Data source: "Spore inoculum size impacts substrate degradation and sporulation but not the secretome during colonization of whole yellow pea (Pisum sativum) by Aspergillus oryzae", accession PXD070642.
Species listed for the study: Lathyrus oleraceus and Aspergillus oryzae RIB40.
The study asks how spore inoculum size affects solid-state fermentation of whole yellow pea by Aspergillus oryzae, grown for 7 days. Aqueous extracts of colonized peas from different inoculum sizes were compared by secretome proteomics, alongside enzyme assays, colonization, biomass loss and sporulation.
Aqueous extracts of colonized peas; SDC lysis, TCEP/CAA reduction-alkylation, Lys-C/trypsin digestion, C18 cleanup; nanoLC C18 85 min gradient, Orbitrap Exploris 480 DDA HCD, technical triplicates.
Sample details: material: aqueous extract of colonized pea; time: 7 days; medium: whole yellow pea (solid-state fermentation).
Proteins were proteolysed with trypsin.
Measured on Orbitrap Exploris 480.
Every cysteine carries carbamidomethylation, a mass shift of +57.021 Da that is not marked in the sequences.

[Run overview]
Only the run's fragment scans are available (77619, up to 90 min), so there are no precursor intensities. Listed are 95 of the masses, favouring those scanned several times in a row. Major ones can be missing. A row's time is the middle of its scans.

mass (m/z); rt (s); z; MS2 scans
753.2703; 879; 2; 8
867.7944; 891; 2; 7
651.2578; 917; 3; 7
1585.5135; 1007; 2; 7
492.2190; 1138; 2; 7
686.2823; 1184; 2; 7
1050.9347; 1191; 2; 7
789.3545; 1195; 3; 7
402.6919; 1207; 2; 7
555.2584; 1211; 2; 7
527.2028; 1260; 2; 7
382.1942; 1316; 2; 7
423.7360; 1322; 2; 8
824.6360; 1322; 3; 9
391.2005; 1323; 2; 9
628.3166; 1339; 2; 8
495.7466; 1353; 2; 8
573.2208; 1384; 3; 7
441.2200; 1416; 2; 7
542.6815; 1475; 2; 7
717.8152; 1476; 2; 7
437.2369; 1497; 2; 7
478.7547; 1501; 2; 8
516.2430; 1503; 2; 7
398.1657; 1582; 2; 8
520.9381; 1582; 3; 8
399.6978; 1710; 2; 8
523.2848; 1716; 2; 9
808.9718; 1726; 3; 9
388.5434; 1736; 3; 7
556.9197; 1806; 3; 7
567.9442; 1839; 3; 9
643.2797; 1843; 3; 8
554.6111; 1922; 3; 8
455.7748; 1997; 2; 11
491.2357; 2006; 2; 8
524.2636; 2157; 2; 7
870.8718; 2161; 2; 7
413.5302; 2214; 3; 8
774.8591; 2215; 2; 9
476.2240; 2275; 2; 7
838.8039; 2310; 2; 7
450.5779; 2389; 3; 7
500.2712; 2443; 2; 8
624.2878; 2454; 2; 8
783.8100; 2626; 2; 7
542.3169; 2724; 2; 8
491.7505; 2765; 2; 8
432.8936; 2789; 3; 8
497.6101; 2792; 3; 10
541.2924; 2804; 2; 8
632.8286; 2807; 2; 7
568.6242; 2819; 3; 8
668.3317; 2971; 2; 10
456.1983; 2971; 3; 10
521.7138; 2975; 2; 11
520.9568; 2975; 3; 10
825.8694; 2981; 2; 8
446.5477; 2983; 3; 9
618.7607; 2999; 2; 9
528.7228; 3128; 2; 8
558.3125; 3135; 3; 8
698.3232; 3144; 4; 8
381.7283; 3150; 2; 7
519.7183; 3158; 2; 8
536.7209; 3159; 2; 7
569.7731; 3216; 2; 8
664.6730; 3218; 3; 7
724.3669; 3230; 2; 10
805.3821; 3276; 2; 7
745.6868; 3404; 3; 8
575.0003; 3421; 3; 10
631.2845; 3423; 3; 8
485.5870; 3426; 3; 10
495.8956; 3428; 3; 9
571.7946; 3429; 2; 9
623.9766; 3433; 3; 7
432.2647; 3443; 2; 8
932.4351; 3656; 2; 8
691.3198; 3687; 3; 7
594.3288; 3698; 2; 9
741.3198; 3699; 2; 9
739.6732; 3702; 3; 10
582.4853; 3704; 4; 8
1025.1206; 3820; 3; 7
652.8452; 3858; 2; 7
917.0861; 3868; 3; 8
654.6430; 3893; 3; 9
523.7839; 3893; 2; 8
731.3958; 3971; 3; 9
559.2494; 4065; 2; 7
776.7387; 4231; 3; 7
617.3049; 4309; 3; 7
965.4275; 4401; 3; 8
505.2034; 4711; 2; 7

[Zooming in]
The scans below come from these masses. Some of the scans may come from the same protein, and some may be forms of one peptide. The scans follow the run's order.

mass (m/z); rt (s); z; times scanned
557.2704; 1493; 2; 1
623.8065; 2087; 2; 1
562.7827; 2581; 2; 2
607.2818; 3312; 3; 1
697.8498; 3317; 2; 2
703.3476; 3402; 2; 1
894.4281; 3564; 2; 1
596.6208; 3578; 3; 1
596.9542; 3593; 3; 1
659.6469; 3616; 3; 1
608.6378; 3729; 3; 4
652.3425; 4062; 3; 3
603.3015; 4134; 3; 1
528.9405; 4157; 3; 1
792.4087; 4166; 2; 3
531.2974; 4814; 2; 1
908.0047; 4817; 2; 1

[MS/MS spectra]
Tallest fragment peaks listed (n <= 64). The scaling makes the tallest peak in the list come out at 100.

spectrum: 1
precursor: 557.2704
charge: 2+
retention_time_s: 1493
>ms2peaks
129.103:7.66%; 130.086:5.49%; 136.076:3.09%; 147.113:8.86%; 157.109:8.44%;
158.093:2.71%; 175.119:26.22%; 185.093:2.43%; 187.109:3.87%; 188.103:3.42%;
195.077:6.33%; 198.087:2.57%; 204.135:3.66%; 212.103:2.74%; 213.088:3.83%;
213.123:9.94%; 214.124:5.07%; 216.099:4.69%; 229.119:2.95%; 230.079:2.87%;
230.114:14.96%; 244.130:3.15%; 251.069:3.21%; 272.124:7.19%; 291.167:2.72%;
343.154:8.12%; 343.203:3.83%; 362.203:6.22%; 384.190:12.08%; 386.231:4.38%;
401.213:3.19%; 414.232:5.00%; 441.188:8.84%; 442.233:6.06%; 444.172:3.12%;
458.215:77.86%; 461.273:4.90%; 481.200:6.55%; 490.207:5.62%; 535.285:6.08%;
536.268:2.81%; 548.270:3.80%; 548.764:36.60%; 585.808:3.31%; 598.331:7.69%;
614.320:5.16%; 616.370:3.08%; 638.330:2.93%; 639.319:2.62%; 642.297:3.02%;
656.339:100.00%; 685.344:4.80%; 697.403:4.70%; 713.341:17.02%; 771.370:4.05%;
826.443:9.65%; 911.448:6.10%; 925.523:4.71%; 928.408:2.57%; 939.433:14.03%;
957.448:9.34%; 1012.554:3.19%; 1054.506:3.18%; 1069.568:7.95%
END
Leading candidate: RWDPSAPER (90%)
Assignments: {"175.119": "y(1)", "401.213": "y(3)", "656.339": "y(6)", "771.370": "y(7)", "957.448": "y(8)", "458.215": "b(3)", "642.297": "b(5)", "713.341": "b(6)", "939.433": "b(8)", "157.109": "y(1)-H2O", "158.093": "y(1)-NH3", "384.190": "y(3)-NH3", "638.330": "y(6)-H2O", "639.319": "y(6)-NH3", "441.188": "b(3)-NH3", "685.344": "a(6)", "548.270": "precursor-H2O 2+", "548.764": "precursor-NH3 2+", "185.093": "int. PS", "213.088": "int. DP"}
Probably co-isolated: TQNTGTGSVEVHVASGK/3 at m/z 557.94, with y(1) 147.113, y(2) 204.135, b(2) 230.114, y(3) 291.167, y(4) 362.203, y(5) 461.273, y(6) 598.331, y(7) 697.403, y(8) 826.443, y(11) 1069.568

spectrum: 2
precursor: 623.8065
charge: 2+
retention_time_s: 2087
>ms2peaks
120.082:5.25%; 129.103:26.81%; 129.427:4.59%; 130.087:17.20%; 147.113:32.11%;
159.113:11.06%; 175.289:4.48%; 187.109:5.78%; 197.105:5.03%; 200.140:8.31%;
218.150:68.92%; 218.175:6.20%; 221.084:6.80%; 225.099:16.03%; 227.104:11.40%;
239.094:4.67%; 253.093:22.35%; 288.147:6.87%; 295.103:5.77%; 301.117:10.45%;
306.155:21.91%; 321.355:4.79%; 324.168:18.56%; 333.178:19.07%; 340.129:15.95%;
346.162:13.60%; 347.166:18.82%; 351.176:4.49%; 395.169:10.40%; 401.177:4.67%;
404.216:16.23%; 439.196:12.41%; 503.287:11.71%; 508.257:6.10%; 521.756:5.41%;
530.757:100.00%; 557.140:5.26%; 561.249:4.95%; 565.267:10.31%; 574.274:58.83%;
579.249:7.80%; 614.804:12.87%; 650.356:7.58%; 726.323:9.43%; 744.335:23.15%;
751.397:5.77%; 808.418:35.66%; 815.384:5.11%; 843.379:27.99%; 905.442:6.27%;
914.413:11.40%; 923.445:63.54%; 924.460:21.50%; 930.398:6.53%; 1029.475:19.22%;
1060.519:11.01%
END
Leading candidate: VSHDGTFVADAK (99%)
Assignments: {"147.113": "y(1)", "218.150": "y(2)", "333.178": "y(3)", "404.216": "y(4)", "503.287": "y(5)", "650.356": "y(6)", "751.397": "y(7)", "808.418": "y(8)", "923.445": "y(9)", "1060.519": "y(10)", "530.757": "y(10) 2+", "574.274": "y(11) 2+", "187.109": "b(2)", "324.168": "b(3)", "439.196": "b(4)", "744.335": "b(7)", "1029.475": "b(10)", "129.103": "y(1)-H2O", "130.087": "y(1)-NH3", "200.140": "y(2)-H2O", "905.442": "y(9)-H2O", "521.756": "y(10)-H2O 2+", "565.267": "y(11)-H2O 2+", "306.155": "b(3)-H2O", "579.249": "b(6)-H2O", "726.323": "b(7)-H2O", "159.113": "a(2)", "614.804": "precursor-H2O 2+", "197.105": "int. SH-CO", "225.099": "int. SH", "253.093": "int. HD", "340.129": "int. SHD", "120.082": "immonium F"}

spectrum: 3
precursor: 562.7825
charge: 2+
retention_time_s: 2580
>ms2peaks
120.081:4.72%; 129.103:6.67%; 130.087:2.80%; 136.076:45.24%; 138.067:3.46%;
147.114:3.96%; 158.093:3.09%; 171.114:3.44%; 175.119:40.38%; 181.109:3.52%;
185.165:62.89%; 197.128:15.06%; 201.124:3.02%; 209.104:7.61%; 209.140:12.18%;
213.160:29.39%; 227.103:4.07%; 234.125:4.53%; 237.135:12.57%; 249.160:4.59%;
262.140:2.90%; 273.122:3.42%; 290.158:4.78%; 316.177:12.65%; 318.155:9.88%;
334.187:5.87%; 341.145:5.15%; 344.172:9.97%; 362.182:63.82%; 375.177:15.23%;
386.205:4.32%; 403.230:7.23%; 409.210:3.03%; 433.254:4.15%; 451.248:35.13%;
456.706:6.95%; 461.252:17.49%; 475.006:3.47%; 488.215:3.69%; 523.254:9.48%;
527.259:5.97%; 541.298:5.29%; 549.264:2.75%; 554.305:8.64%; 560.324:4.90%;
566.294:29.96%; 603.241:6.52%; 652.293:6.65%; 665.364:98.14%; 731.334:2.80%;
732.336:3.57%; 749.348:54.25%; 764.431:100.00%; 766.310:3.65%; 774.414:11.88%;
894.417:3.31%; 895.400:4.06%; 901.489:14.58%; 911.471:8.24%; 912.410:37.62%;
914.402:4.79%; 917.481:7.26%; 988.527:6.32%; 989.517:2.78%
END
Leading candidate: VIYPENFDK (99%)
Assignments: {"147.114": "y(1)", "262.140": "y(2)", "409.210": "y(3)", "523.254": "y(4)", "652.293": "y(5)", "749.348": "y(6)", "375.177": "y(6) 2+", "912.410": "y(7)", "456.706": "y(7) 2+", "213.160": "b(2)", "129.103": "y(1)-H2O", "130.087": "y(1)-NH3", "731.334": "y(6)-H2O", "185.165": "a(2)", "341.145": "int. PEN", "488.215": "int. PENF", "603.241": "int. PENFD", "120.081": "immonium F", "136.076": "immonium Y"}

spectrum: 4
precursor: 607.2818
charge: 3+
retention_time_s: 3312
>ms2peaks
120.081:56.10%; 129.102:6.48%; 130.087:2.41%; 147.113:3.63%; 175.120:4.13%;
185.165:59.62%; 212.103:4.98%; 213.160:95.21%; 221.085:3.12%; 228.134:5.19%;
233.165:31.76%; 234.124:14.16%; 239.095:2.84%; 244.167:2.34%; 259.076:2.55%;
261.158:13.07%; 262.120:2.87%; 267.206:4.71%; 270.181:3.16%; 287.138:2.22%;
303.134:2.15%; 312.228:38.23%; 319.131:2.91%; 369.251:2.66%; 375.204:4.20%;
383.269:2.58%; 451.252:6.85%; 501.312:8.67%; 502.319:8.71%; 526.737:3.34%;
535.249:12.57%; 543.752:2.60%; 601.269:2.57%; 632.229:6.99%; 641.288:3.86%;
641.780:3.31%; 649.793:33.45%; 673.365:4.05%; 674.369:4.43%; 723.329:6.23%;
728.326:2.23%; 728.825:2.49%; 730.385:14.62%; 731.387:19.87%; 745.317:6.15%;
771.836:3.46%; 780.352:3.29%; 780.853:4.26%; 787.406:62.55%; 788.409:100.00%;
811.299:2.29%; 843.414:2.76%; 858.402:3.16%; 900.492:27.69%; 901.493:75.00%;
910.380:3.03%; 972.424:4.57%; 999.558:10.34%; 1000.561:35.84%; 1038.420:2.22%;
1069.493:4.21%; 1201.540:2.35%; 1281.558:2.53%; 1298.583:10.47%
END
Leading candidate: FLNFPDENHW[Dioxidation]VQNK (45%); alternatively none of these (55%)
Assignments: {"147.113": "y(1)", "843.414": "y(6)", "543.752": "y(8) 2+", "1201.540": "y(9)", "601.269": "y(9) 2+", "1298.583": "y(10)", "649.793": "y(10) 2+", "723.329": "y(11) 2+", "261.158": "b(2)", "375.204": "b(3)", "780.352": "b(12) 2+", "129.102": "y(1)-H2O", "130.087": "y(1)-NH3", "1281.558": "y(10)-NH3", "641.288": "y(10)-NH3 2+", "771.836": "b(12)-NH3 2+", "233.165": "a(2)", "811.299": "int. PDENHW[Dioxidation]", "120.081": "immonium F", "780.853": "b(12) 2+ isotope"}

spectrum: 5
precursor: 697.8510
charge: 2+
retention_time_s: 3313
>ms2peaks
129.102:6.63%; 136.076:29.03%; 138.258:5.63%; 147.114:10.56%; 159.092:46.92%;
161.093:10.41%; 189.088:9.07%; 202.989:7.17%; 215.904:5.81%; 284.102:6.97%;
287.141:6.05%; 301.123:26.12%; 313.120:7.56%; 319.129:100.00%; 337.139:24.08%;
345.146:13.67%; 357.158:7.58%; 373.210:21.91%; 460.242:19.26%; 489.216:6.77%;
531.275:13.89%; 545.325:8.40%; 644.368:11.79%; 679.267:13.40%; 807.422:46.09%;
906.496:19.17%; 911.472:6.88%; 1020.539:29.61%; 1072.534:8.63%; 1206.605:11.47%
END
Leading candidate: TSWNVYIASPEK (99%)
Assignments: {"147.114": "y(1)", "373.210": "y(3)", "460.242": "y(4)", "531.275": "y(5)", "644.368": "y(6)", "807.422": "y(7)", "906.496": "y(8)", "1020.539": "y(9)", "1206.605": "y(10)", "189.088": "b(2)", "489.216": "b(4)", "129.102": "y(1)-H2O", "357.158": "b(3)-H2O", "161.093": "a(2)", "136.076": "immonium Y", "159.092": "immonium W"}

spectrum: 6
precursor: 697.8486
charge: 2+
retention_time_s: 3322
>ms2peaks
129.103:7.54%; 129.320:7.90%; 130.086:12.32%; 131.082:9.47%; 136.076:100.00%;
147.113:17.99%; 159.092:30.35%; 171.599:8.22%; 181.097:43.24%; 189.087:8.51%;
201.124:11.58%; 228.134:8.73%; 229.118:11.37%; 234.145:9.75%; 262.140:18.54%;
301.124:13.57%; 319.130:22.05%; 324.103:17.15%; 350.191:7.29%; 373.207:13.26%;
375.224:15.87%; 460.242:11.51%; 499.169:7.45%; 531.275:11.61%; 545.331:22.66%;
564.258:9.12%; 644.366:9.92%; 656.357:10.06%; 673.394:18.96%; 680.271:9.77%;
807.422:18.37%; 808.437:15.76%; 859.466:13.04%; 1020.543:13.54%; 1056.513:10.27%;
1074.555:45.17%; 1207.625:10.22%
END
The same precursor as scan 5 and at about the same time. Shared peaks include that scan's b(2), y(1), y(3), y(4), y(5), y(6), y(7) and y(9).
Leading candidate: TSWNVYIASPEK (99%)
Assignments: {"147.113": "y(1)", "373.207": "y(3)", "460.242": "y(4)", "531.275": "y(5)", "644.366": "y(6)", "807.422": "y(7)", "1020.543": "y(9)", "189.087": "b(2)", "129.103": "y(1)-H2O", "130.086": "y(1)-NH3", "136.076": "immonium Y", "159.092": "immonium W"}

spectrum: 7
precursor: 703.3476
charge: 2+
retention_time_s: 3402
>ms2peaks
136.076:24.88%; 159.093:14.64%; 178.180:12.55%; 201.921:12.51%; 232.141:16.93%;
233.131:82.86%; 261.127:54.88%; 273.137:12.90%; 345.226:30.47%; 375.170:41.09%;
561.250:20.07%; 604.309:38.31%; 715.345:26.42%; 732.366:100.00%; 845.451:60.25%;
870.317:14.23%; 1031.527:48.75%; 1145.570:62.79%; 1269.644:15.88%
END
Leading candidate: M[Oxidation]INWIQGSDLGR (99%)
Assignments: {"232.141": "y(2)", "345.226": "y(3)", "604.309": "y(6)", "732.366": "y(7)", "845.451": "y(8)", "1031.527": "y(9)", "1145.570": "y(10)", "261.127": "b(2)", "375.170": "b(3)", "561.250": "b(4)", "715.345": "y(7)-NH3", "233.131": "a(2)", "159.093": "immonium W"}

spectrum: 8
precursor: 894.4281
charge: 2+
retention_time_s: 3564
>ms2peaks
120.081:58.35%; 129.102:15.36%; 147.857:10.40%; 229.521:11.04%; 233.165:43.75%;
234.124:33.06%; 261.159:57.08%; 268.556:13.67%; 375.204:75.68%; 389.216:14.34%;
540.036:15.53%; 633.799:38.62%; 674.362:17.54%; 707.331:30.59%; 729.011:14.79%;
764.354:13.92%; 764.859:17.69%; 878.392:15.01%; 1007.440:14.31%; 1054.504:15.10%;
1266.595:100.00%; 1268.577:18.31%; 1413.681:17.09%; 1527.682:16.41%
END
Leading candidate: FLNFPDENHWVQNK (99%)
Assignments: {"389.216": "y(3)", "674.362": "y(5)", "1054.504": "y(8)", "1266.595": "y(10)", "633.799": "y(10) 2+", "1413.681": "y(11)", "707.331": "y(11) 2+", "261.159": "b(2)", "375.204": "b(3)", "1527.682": "b(12)", "764.354": "b(12) 2+", "129.102": "y(1)-H2O", "233.165": "a(2)", "120.081": "immonium F", "764.859": "b(12) 2+ isotope"}

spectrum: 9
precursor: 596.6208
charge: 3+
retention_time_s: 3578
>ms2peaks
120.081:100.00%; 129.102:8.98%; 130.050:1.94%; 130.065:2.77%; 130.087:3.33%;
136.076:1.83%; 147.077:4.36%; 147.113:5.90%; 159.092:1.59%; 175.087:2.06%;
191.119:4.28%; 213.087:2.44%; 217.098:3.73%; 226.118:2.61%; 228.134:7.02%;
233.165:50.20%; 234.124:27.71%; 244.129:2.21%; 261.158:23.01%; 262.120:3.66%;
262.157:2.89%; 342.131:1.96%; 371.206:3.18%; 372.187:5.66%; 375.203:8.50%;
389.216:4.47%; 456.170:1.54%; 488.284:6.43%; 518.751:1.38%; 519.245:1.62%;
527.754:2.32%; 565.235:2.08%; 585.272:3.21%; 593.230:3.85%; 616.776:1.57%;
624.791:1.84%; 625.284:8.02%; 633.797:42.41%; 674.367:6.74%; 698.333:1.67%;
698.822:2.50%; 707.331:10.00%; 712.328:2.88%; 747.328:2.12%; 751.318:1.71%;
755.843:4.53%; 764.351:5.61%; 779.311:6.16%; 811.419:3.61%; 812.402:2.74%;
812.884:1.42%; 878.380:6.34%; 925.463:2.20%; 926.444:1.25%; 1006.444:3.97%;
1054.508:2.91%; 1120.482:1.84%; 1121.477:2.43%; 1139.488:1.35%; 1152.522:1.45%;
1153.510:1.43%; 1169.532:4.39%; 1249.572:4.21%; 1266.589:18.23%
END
The same neutral mass as scan 8, at another charge and at about the same time. Shared peaks include scan 8's b(3), b(12) 2+, y(3), y(5), y(8), y(10), y(10) 2+ and y(11) 2+.
Leading candidate: FLNFPDENHWVQNK (99%)
Assignments: {"147.113": "y(1)", "389.216": "y(3)", "488.284": "y(4)", "674.367": "y(5)", "811.419": "y(6)", "925.463": "y(7)", "1054.508": "y(8)", "527.754": "y(8) 2+", "1169.532": "y(9)", "585.272": "y(9) 2+", "1266.589": "y(10)", "633.797": "y(10) 2+", "707.331": "y(11) 2+", "261.158": "b(2)", "375.203": "b(3)", "764.351": "b(12) 2+", "129.102": "y(1)-H2O", "130.087": "y(1)-NH3", "244.129": "y(2)-NH3", "371.206": "y(3)-H2O", "372.187": "y(3)-NH3", "518.751": "y(8)-H2O 2+", "519.245": "y(8)-NH3 2+", "1152.522": "y(9)-NH3", "1249.572": "y(10)-NH3", "624.791": "y(10)-H2O 2+", "625.284": "y(10)-NH3 2+", "698.333": "y(11)-H2O 2+", "698.822": "y(11)-NH3 2+", "755.843": "b(12)-NH3 2+", "233.165": "a(2)", "213.087": "int. PD", "228.134": "int. LN", "234.124": "int. NF-CO", "262.120": "int. NF", "342.131": "int. PDE", "456.170": "int. PDEN", "593.230": "int. PDENH", "779.311": "int. PDENHW", "120.081": "immonium F", "159.092": "immonium W"}

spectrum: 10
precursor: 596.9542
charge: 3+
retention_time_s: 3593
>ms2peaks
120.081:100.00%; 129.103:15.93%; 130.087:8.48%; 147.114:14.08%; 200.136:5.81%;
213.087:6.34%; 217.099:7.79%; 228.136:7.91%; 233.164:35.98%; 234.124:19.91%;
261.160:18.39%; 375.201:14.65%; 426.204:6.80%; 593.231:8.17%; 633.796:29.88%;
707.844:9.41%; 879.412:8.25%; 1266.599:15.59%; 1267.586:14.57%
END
Leading candidate: FLNFPDENHWVQNK picked at isotope +1 (80%); alternatively none of these (20%)
Assignments: {"147.114": "y(1)", "1266.599": "y(10)", "633.796": "y(10) 2+", "261.160": "b(2)", "375.201": "b(3)", "129.103": "y(1)-H2O", "130.087": "y(1)-NH3", "233.164": "a(2)", "213.087": "int. PD", "228.136": "int. LN", "593.231": "int. PDENH", "120.081": "immonium F"}

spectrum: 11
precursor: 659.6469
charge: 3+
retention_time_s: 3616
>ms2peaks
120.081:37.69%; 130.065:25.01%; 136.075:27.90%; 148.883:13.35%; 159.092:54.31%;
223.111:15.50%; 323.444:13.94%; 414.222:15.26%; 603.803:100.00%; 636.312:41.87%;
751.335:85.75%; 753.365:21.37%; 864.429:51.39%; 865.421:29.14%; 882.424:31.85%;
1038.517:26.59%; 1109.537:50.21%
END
Leading candidate: YIHGGPQSSWLDSWSTR (90%)
Assignments: {"636.312": "y(5)", "751.335": "y(6)", "864.429": "y(7)", "414.222": "b(3)", "753.365": "b(7)", "136.075": "immonium Y", "159.092": "immonium W"}

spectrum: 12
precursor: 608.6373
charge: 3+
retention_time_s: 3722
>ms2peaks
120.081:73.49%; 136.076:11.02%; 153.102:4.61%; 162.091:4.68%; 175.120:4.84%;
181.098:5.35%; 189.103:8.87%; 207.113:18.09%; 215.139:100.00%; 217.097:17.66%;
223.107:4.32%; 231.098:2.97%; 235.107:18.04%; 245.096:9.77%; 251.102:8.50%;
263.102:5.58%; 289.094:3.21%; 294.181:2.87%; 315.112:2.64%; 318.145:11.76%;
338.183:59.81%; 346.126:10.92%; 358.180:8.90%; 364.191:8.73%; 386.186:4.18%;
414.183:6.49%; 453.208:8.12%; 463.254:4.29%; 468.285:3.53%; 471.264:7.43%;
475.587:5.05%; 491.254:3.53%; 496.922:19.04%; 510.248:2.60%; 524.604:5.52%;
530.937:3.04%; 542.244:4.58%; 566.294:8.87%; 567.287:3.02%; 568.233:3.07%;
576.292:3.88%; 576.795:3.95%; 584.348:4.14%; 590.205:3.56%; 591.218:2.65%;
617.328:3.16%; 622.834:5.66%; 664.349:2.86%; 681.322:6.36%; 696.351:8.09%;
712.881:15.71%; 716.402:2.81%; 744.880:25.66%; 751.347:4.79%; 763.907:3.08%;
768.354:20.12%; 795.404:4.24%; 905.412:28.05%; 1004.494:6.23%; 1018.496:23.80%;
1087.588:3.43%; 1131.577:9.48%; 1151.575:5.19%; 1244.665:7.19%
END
Leading candidate: FSTPM[Oxidation]LIIHSDLDYR (99%)
Assignments: {"175.120": "y(1)", "338.183": "y(2)", "453.208": "y(3)", "566.294": "y(4)", "681.322": "y(5)", "768.354": "y(6)", "905.412": "y(7)", "1018.496": "y(8)", "1131.577": "y(9)", "1244.665": "y(10)", "622.834": "y(10) 2+", "696.351": "y(11) 2+", "744.880": "y(12) 2+", "496.922": "y(12) 3+", "795.404": "y(13) 2+", "235.107": "b(2)", "712.881": "y(12)-CH4SO 2+", "217.097": "b(2)-H2O", "318.145": "b(3)-H2O", "207.113": "a(2)", "245.096": "int. PM[Oxidation]", "358.180": "int. PM[Oxidation]L", "471.264": "int. PM[Oxidation]LI", "584.348": "int. PM[Oxidation]LII", "120.081": "immonium F", "136.076": "immonium Y"}

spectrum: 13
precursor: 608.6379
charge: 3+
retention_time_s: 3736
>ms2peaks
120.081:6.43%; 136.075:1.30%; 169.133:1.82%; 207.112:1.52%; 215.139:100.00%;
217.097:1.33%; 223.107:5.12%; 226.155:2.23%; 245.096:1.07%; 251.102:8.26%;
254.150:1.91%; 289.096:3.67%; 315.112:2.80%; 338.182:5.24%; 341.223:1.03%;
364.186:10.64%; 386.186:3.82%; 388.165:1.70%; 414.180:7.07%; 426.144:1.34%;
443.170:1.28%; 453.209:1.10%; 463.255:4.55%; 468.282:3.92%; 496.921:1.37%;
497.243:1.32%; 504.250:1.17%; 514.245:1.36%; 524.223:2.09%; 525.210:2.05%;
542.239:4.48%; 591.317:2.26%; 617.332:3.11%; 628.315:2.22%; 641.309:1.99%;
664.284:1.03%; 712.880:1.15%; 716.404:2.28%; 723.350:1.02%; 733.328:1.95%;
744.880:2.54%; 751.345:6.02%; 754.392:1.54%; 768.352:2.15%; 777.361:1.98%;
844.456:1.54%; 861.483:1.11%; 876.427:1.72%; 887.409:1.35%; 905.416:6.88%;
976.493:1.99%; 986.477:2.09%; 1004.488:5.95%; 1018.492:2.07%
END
The same precursor as scan 12 and at about the same time. The peaks in common include scan 12's y(2), y(3), y(6), y(7), y(8), y(12) 2+ and y(12) 3+.
Leading candidate: FSTPM[Oxidation]LIIHSDLDYR (90%)
Assignments: {"338.182": "y(2)", "453.209": "y(3)", "768.352": "y(6)", "905.416": "y(7)", "1018.492": "y(8)", "744.880": "y(12) 2+", "496.921": "y(12) 3+", "887.409": "y(7)-H2O", "712.880": "y(12)-CH4SO 2+", "217.097": "b(2)-H2O", "207.112": "a(2)", "120.081": "immonium F", "136.075": "immonium Y"}

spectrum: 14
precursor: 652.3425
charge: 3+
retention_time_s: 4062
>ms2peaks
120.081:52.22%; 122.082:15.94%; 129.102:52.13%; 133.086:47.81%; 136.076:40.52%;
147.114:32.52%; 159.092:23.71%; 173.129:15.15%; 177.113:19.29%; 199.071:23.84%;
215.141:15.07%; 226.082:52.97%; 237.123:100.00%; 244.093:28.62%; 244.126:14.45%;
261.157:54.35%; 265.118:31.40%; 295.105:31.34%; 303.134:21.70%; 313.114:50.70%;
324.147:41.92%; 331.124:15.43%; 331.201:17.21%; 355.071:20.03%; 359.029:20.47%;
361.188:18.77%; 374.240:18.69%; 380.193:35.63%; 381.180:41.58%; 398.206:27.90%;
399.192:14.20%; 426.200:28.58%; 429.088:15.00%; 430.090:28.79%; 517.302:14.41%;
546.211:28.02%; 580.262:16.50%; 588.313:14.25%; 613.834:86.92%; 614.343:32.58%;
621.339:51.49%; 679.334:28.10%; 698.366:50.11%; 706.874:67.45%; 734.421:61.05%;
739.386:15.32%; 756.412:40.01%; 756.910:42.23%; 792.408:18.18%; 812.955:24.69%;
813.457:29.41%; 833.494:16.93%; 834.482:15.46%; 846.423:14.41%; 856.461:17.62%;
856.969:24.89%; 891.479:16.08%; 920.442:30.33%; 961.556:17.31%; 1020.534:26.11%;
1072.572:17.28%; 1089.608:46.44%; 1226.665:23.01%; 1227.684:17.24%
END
Leading candidate: ENSLVWHQQVLGW[Trp->Kynurenin]LNK (85%); alternatively none of these (15%)
Assignments: {"147.114": "y(1)", "261.157": "y(2)", "374.240": "y(3)", "621.339": "y(5)", "734.421": "y(6)", "833.494": "y(7)", "961.556": "y(8)", "1089.608": "y(9)", "1226.665": "y(10)", "613.834": "y(10) 2+", "706.874": "y(11) 2+", "756.412": "y(12) 2+", "812.955": "y(13) 2+", "856.461": "y(14) 2+", "244.093": "b(2)", "331.124": "b(3)", "129.102": "y(1)-H2O", "244.126": "y(2)-NH3", "1072.572": "y(9)-NH3", "698.366": "y(11)-NH3 2+", "226.082": "b(2)-H2O", "313.114": "b(3)-H2O", "426.200": "b(4)-H2O", "303.134": "a(3)", "324.147": "int. WH", "361.188": "int. LGW[Trp->Kynurenin]", "580.262": "int. WHQQ", "159.092": "immonium W", "756.910": "y(12) 2+ isotope", "813.457": "y(13) 2+ isotope", "856.969": "y(14) 2+ isotope"}

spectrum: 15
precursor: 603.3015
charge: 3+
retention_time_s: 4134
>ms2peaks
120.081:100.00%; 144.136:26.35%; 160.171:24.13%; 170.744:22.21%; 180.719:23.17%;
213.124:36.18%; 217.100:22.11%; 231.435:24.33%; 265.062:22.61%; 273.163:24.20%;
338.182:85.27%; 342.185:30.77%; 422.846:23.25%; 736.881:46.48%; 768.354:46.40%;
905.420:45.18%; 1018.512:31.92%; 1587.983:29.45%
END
Against scan 12, the neutral mass is about 16.01 Da lighter. Shared peaks include scan 12's y(2), y(6), y(7) and y(8). Shifted by that mass, divided by the ion's charge: scan 12's y(12) 2+ to 736.881.
Leading candidate: FSTPMLIIHSDLDYR (90%)
Assignments: {"338.182": "y(2)", "768.354": "y(6)", "905.420": "y(7)", "1018.512": "y(8)", "736.881": "y(12) 2+", "217.100": "b(2)-H2O", "342.185": "int. PML", "120.081": "immonium F"}

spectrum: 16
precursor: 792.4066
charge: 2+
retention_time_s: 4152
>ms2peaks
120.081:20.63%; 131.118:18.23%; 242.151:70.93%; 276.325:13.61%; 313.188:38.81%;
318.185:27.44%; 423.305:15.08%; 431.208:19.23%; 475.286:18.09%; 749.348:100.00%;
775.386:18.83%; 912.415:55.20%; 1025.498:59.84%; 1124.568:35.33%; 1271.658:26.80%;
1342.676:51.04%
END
Leading candidate: IQAFVIYPENFDK (99%)
Assignments: {"749.348": "y(6)", "912.415": "y(7)", "1025.498": "y(8)", "1124.568": "y(9)", "1342.676": "y(11)", "242.151": "b(2)", "313.188": "b(3)", "318.185": "int. AFV", "120.081": "immonium F"}

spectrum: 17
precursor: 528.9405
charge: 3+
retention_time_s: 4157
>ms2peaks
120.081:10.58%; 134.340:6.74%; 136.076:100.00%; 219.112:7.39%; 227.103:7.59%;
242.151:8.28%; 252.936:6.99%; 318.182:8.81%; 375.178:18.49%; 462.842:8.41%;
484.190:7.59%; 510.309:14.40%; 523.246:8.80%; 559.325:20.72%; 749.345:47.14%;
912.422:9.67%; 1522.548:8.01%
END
Leading candidate: IQAFVIYPENFDK picked at isotope +1 (90%)
Assignments: {"523.246": "y(4)", "749.345": "y(6)", "375.178": "y(6) 2+", "912.422": "y(7)", "242.151": "b(2)", "559.325": "b(5)", "219.112": "int. AF", "227.103": "int. PE", "318.182": "int. AFV", "120.081": "immonium F", "136.076": "immonium Y"}

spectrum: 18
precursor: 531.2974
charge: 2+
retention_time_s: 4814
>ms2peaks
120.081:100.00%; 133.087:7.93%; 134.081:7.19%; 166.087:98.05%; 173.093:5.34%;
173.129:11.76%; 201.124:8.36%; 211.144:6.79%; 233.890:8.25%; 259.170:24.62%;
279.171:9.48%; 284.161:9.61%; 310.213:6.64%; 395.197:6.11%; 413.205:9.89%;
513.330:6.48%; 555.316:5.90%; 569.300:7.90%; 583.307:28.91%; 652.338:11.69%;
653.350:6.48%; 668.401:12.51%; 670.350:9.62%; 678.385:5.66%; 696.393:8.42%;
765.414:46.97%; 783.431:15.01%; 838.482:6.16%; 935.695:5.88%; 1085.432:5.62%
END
Leading candidate: LPVSEGLSLF (99%)
Assignments: {"166.087": "y(1)", "279.171": "y(2)", "211.144": "b(2)", "310.213": "b(3)", "583.307": "b(6)", "696.393": "b(7)", "783.431": "b(8)", "678.385": "b(7)-H2O", "765.414": "b(8)-H2O", "555.316": "a(6)", "668.401": "a(7)", "173.129": "int. LS-CO", "201.124": "int. LS", "284.161": "int. PVS", "413.205": "int. PVSE", "120.081": "immonium F"}

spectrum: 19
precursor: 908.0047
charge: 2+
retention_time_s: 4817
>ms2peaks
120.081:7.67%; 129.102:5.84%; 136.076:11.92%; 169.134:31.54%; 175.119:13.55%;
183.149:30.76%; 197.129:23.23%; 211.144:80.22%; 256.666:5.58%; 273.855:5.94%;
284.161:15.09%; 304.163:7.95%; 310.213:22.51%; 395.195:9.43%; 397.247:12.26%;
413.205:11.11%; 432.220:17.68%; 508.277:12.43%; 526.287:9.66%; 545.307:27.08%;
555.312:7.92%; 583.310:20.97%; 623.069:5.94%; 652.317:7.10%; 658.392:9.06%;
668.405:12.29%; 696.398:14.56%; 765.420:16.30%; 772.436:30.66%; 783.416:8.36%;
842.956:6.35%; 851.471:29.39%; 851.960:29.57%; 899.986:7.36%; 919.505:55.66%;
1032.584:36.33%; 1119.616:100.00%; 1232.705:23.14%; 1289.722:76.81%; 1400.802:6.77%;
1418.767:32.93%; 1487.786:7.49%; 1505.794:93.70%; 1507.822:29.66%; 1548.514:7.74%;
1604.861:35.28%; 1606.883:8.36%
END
Against scan 18, this peptide measures about 753.41 Da heavier. Recurring here: that scan's b(2), b(3), b(6), b(7) and b(8). Shifted by that mass: that scan's y(1) to 919.505 (y(7) here), y(2) to 1032.584 (y(8) here).
Leading candidate: LPVSEGLSLFNILQER (99%)
Assignments: {"175.119": "y(1)", "304.163": "y(2)", "432.220": "y(3)", "545.307": "y(4)", "658.392": "y(5)", "772.436": "y(6)", "919.505": "y(7)", "1032.584": "y(8)", "1119.616": "y(9)", "1232.705": "y(10)", "1289.722": "y(11)", "1418.767": "y(12)", "1505.794": "y(13)", "1604.861": "y(14)", "851.471": "y(15) 2+", "211.144": "b(2)", "310.213": "b(3)", "397.247": "b(4)", "526.287": "b(5)", "583.310": "b(6)", "696.398": "b(7)", "783.416": "b(8)", "1487.786": "y(13)-H2O", "842.956": "y(15)-NH3 2+", "508.277": "b(5)-H2O", "765.420": "b(8)-H2O", "183.149": "a(2)", "555.312": "a(6)", "169.134": "int. PV-CO", "197.129": "int. PV", "284.161": "int. PVS", "413.205": "int. PVSE", "120.081": "immonium F"}

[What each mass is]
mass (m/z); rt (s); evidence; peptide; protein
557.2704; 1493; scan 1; RWDPSAPER; AO090011000795-A
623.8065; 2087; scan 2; VSHDGTFVADAK; AO090011000795-A
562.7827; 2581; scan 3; VIYPENFDK; AO090011000795-A
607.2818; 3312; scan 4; FLNFPDENHW[Dioxidation]VQNK (only a guess); AO090011000795-A, if the peptide is right
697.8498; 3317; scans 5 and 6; TSWNVYIASPEK; AO090011000795-A
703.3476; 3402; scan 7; M[Oxidation]INWIQGSDLGR; AO090011000795-A
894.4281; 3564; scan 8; FLNFPDENHWVQNK; AO090011000795-A
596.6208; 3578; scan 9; FLNFPDENHWVQNK; AO090011000795-A
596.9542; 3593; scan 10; FLNFPDENHWVQNK picked at isotope +1 (uncertain); AO090011000795-A, if the peptide is right
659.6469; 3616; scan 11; YIHGGPQSSWLDSWSTR; AO090011000795-A
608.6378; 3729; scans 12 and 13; FSTPM[Oxidation]LIIHSDLDYR; AO090011000795-A
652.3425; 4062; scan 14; ENSLVWHQQVLGW[Trp->Kynurenin]LNK; AO090011000795-A
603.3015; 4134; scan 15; FSTPMLIIHSDLDYR; AO090011000795-A
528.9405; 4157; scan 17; IQAFVIYPENFDK picked at isotope +1; AO090011000795-A
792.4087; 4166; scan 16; IQAFVIYPENFDK; AO090011000795-A
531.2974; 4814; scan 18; LPVSEGLSLF; AO090011000795-A
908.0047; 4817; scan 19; LPVSEGLSLFNILQER; AO090011000795-A

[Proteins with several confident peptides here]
- Scans 1, 2, 3, 5, 6, 7, 8, 9, 11, 12, 13, 14, 15, 16, 17, 18 and 19: 12 peptides of Dipeptidyl-peptidase 5 (AO090011000795-A, Q9Y8E3). These scans cover residues 410-421, 457-469, 478-494, 568-579, 585-596, 622-630, 634-664 and 670-699 of its 725 residues. Scans 4 and 10 may belong here too.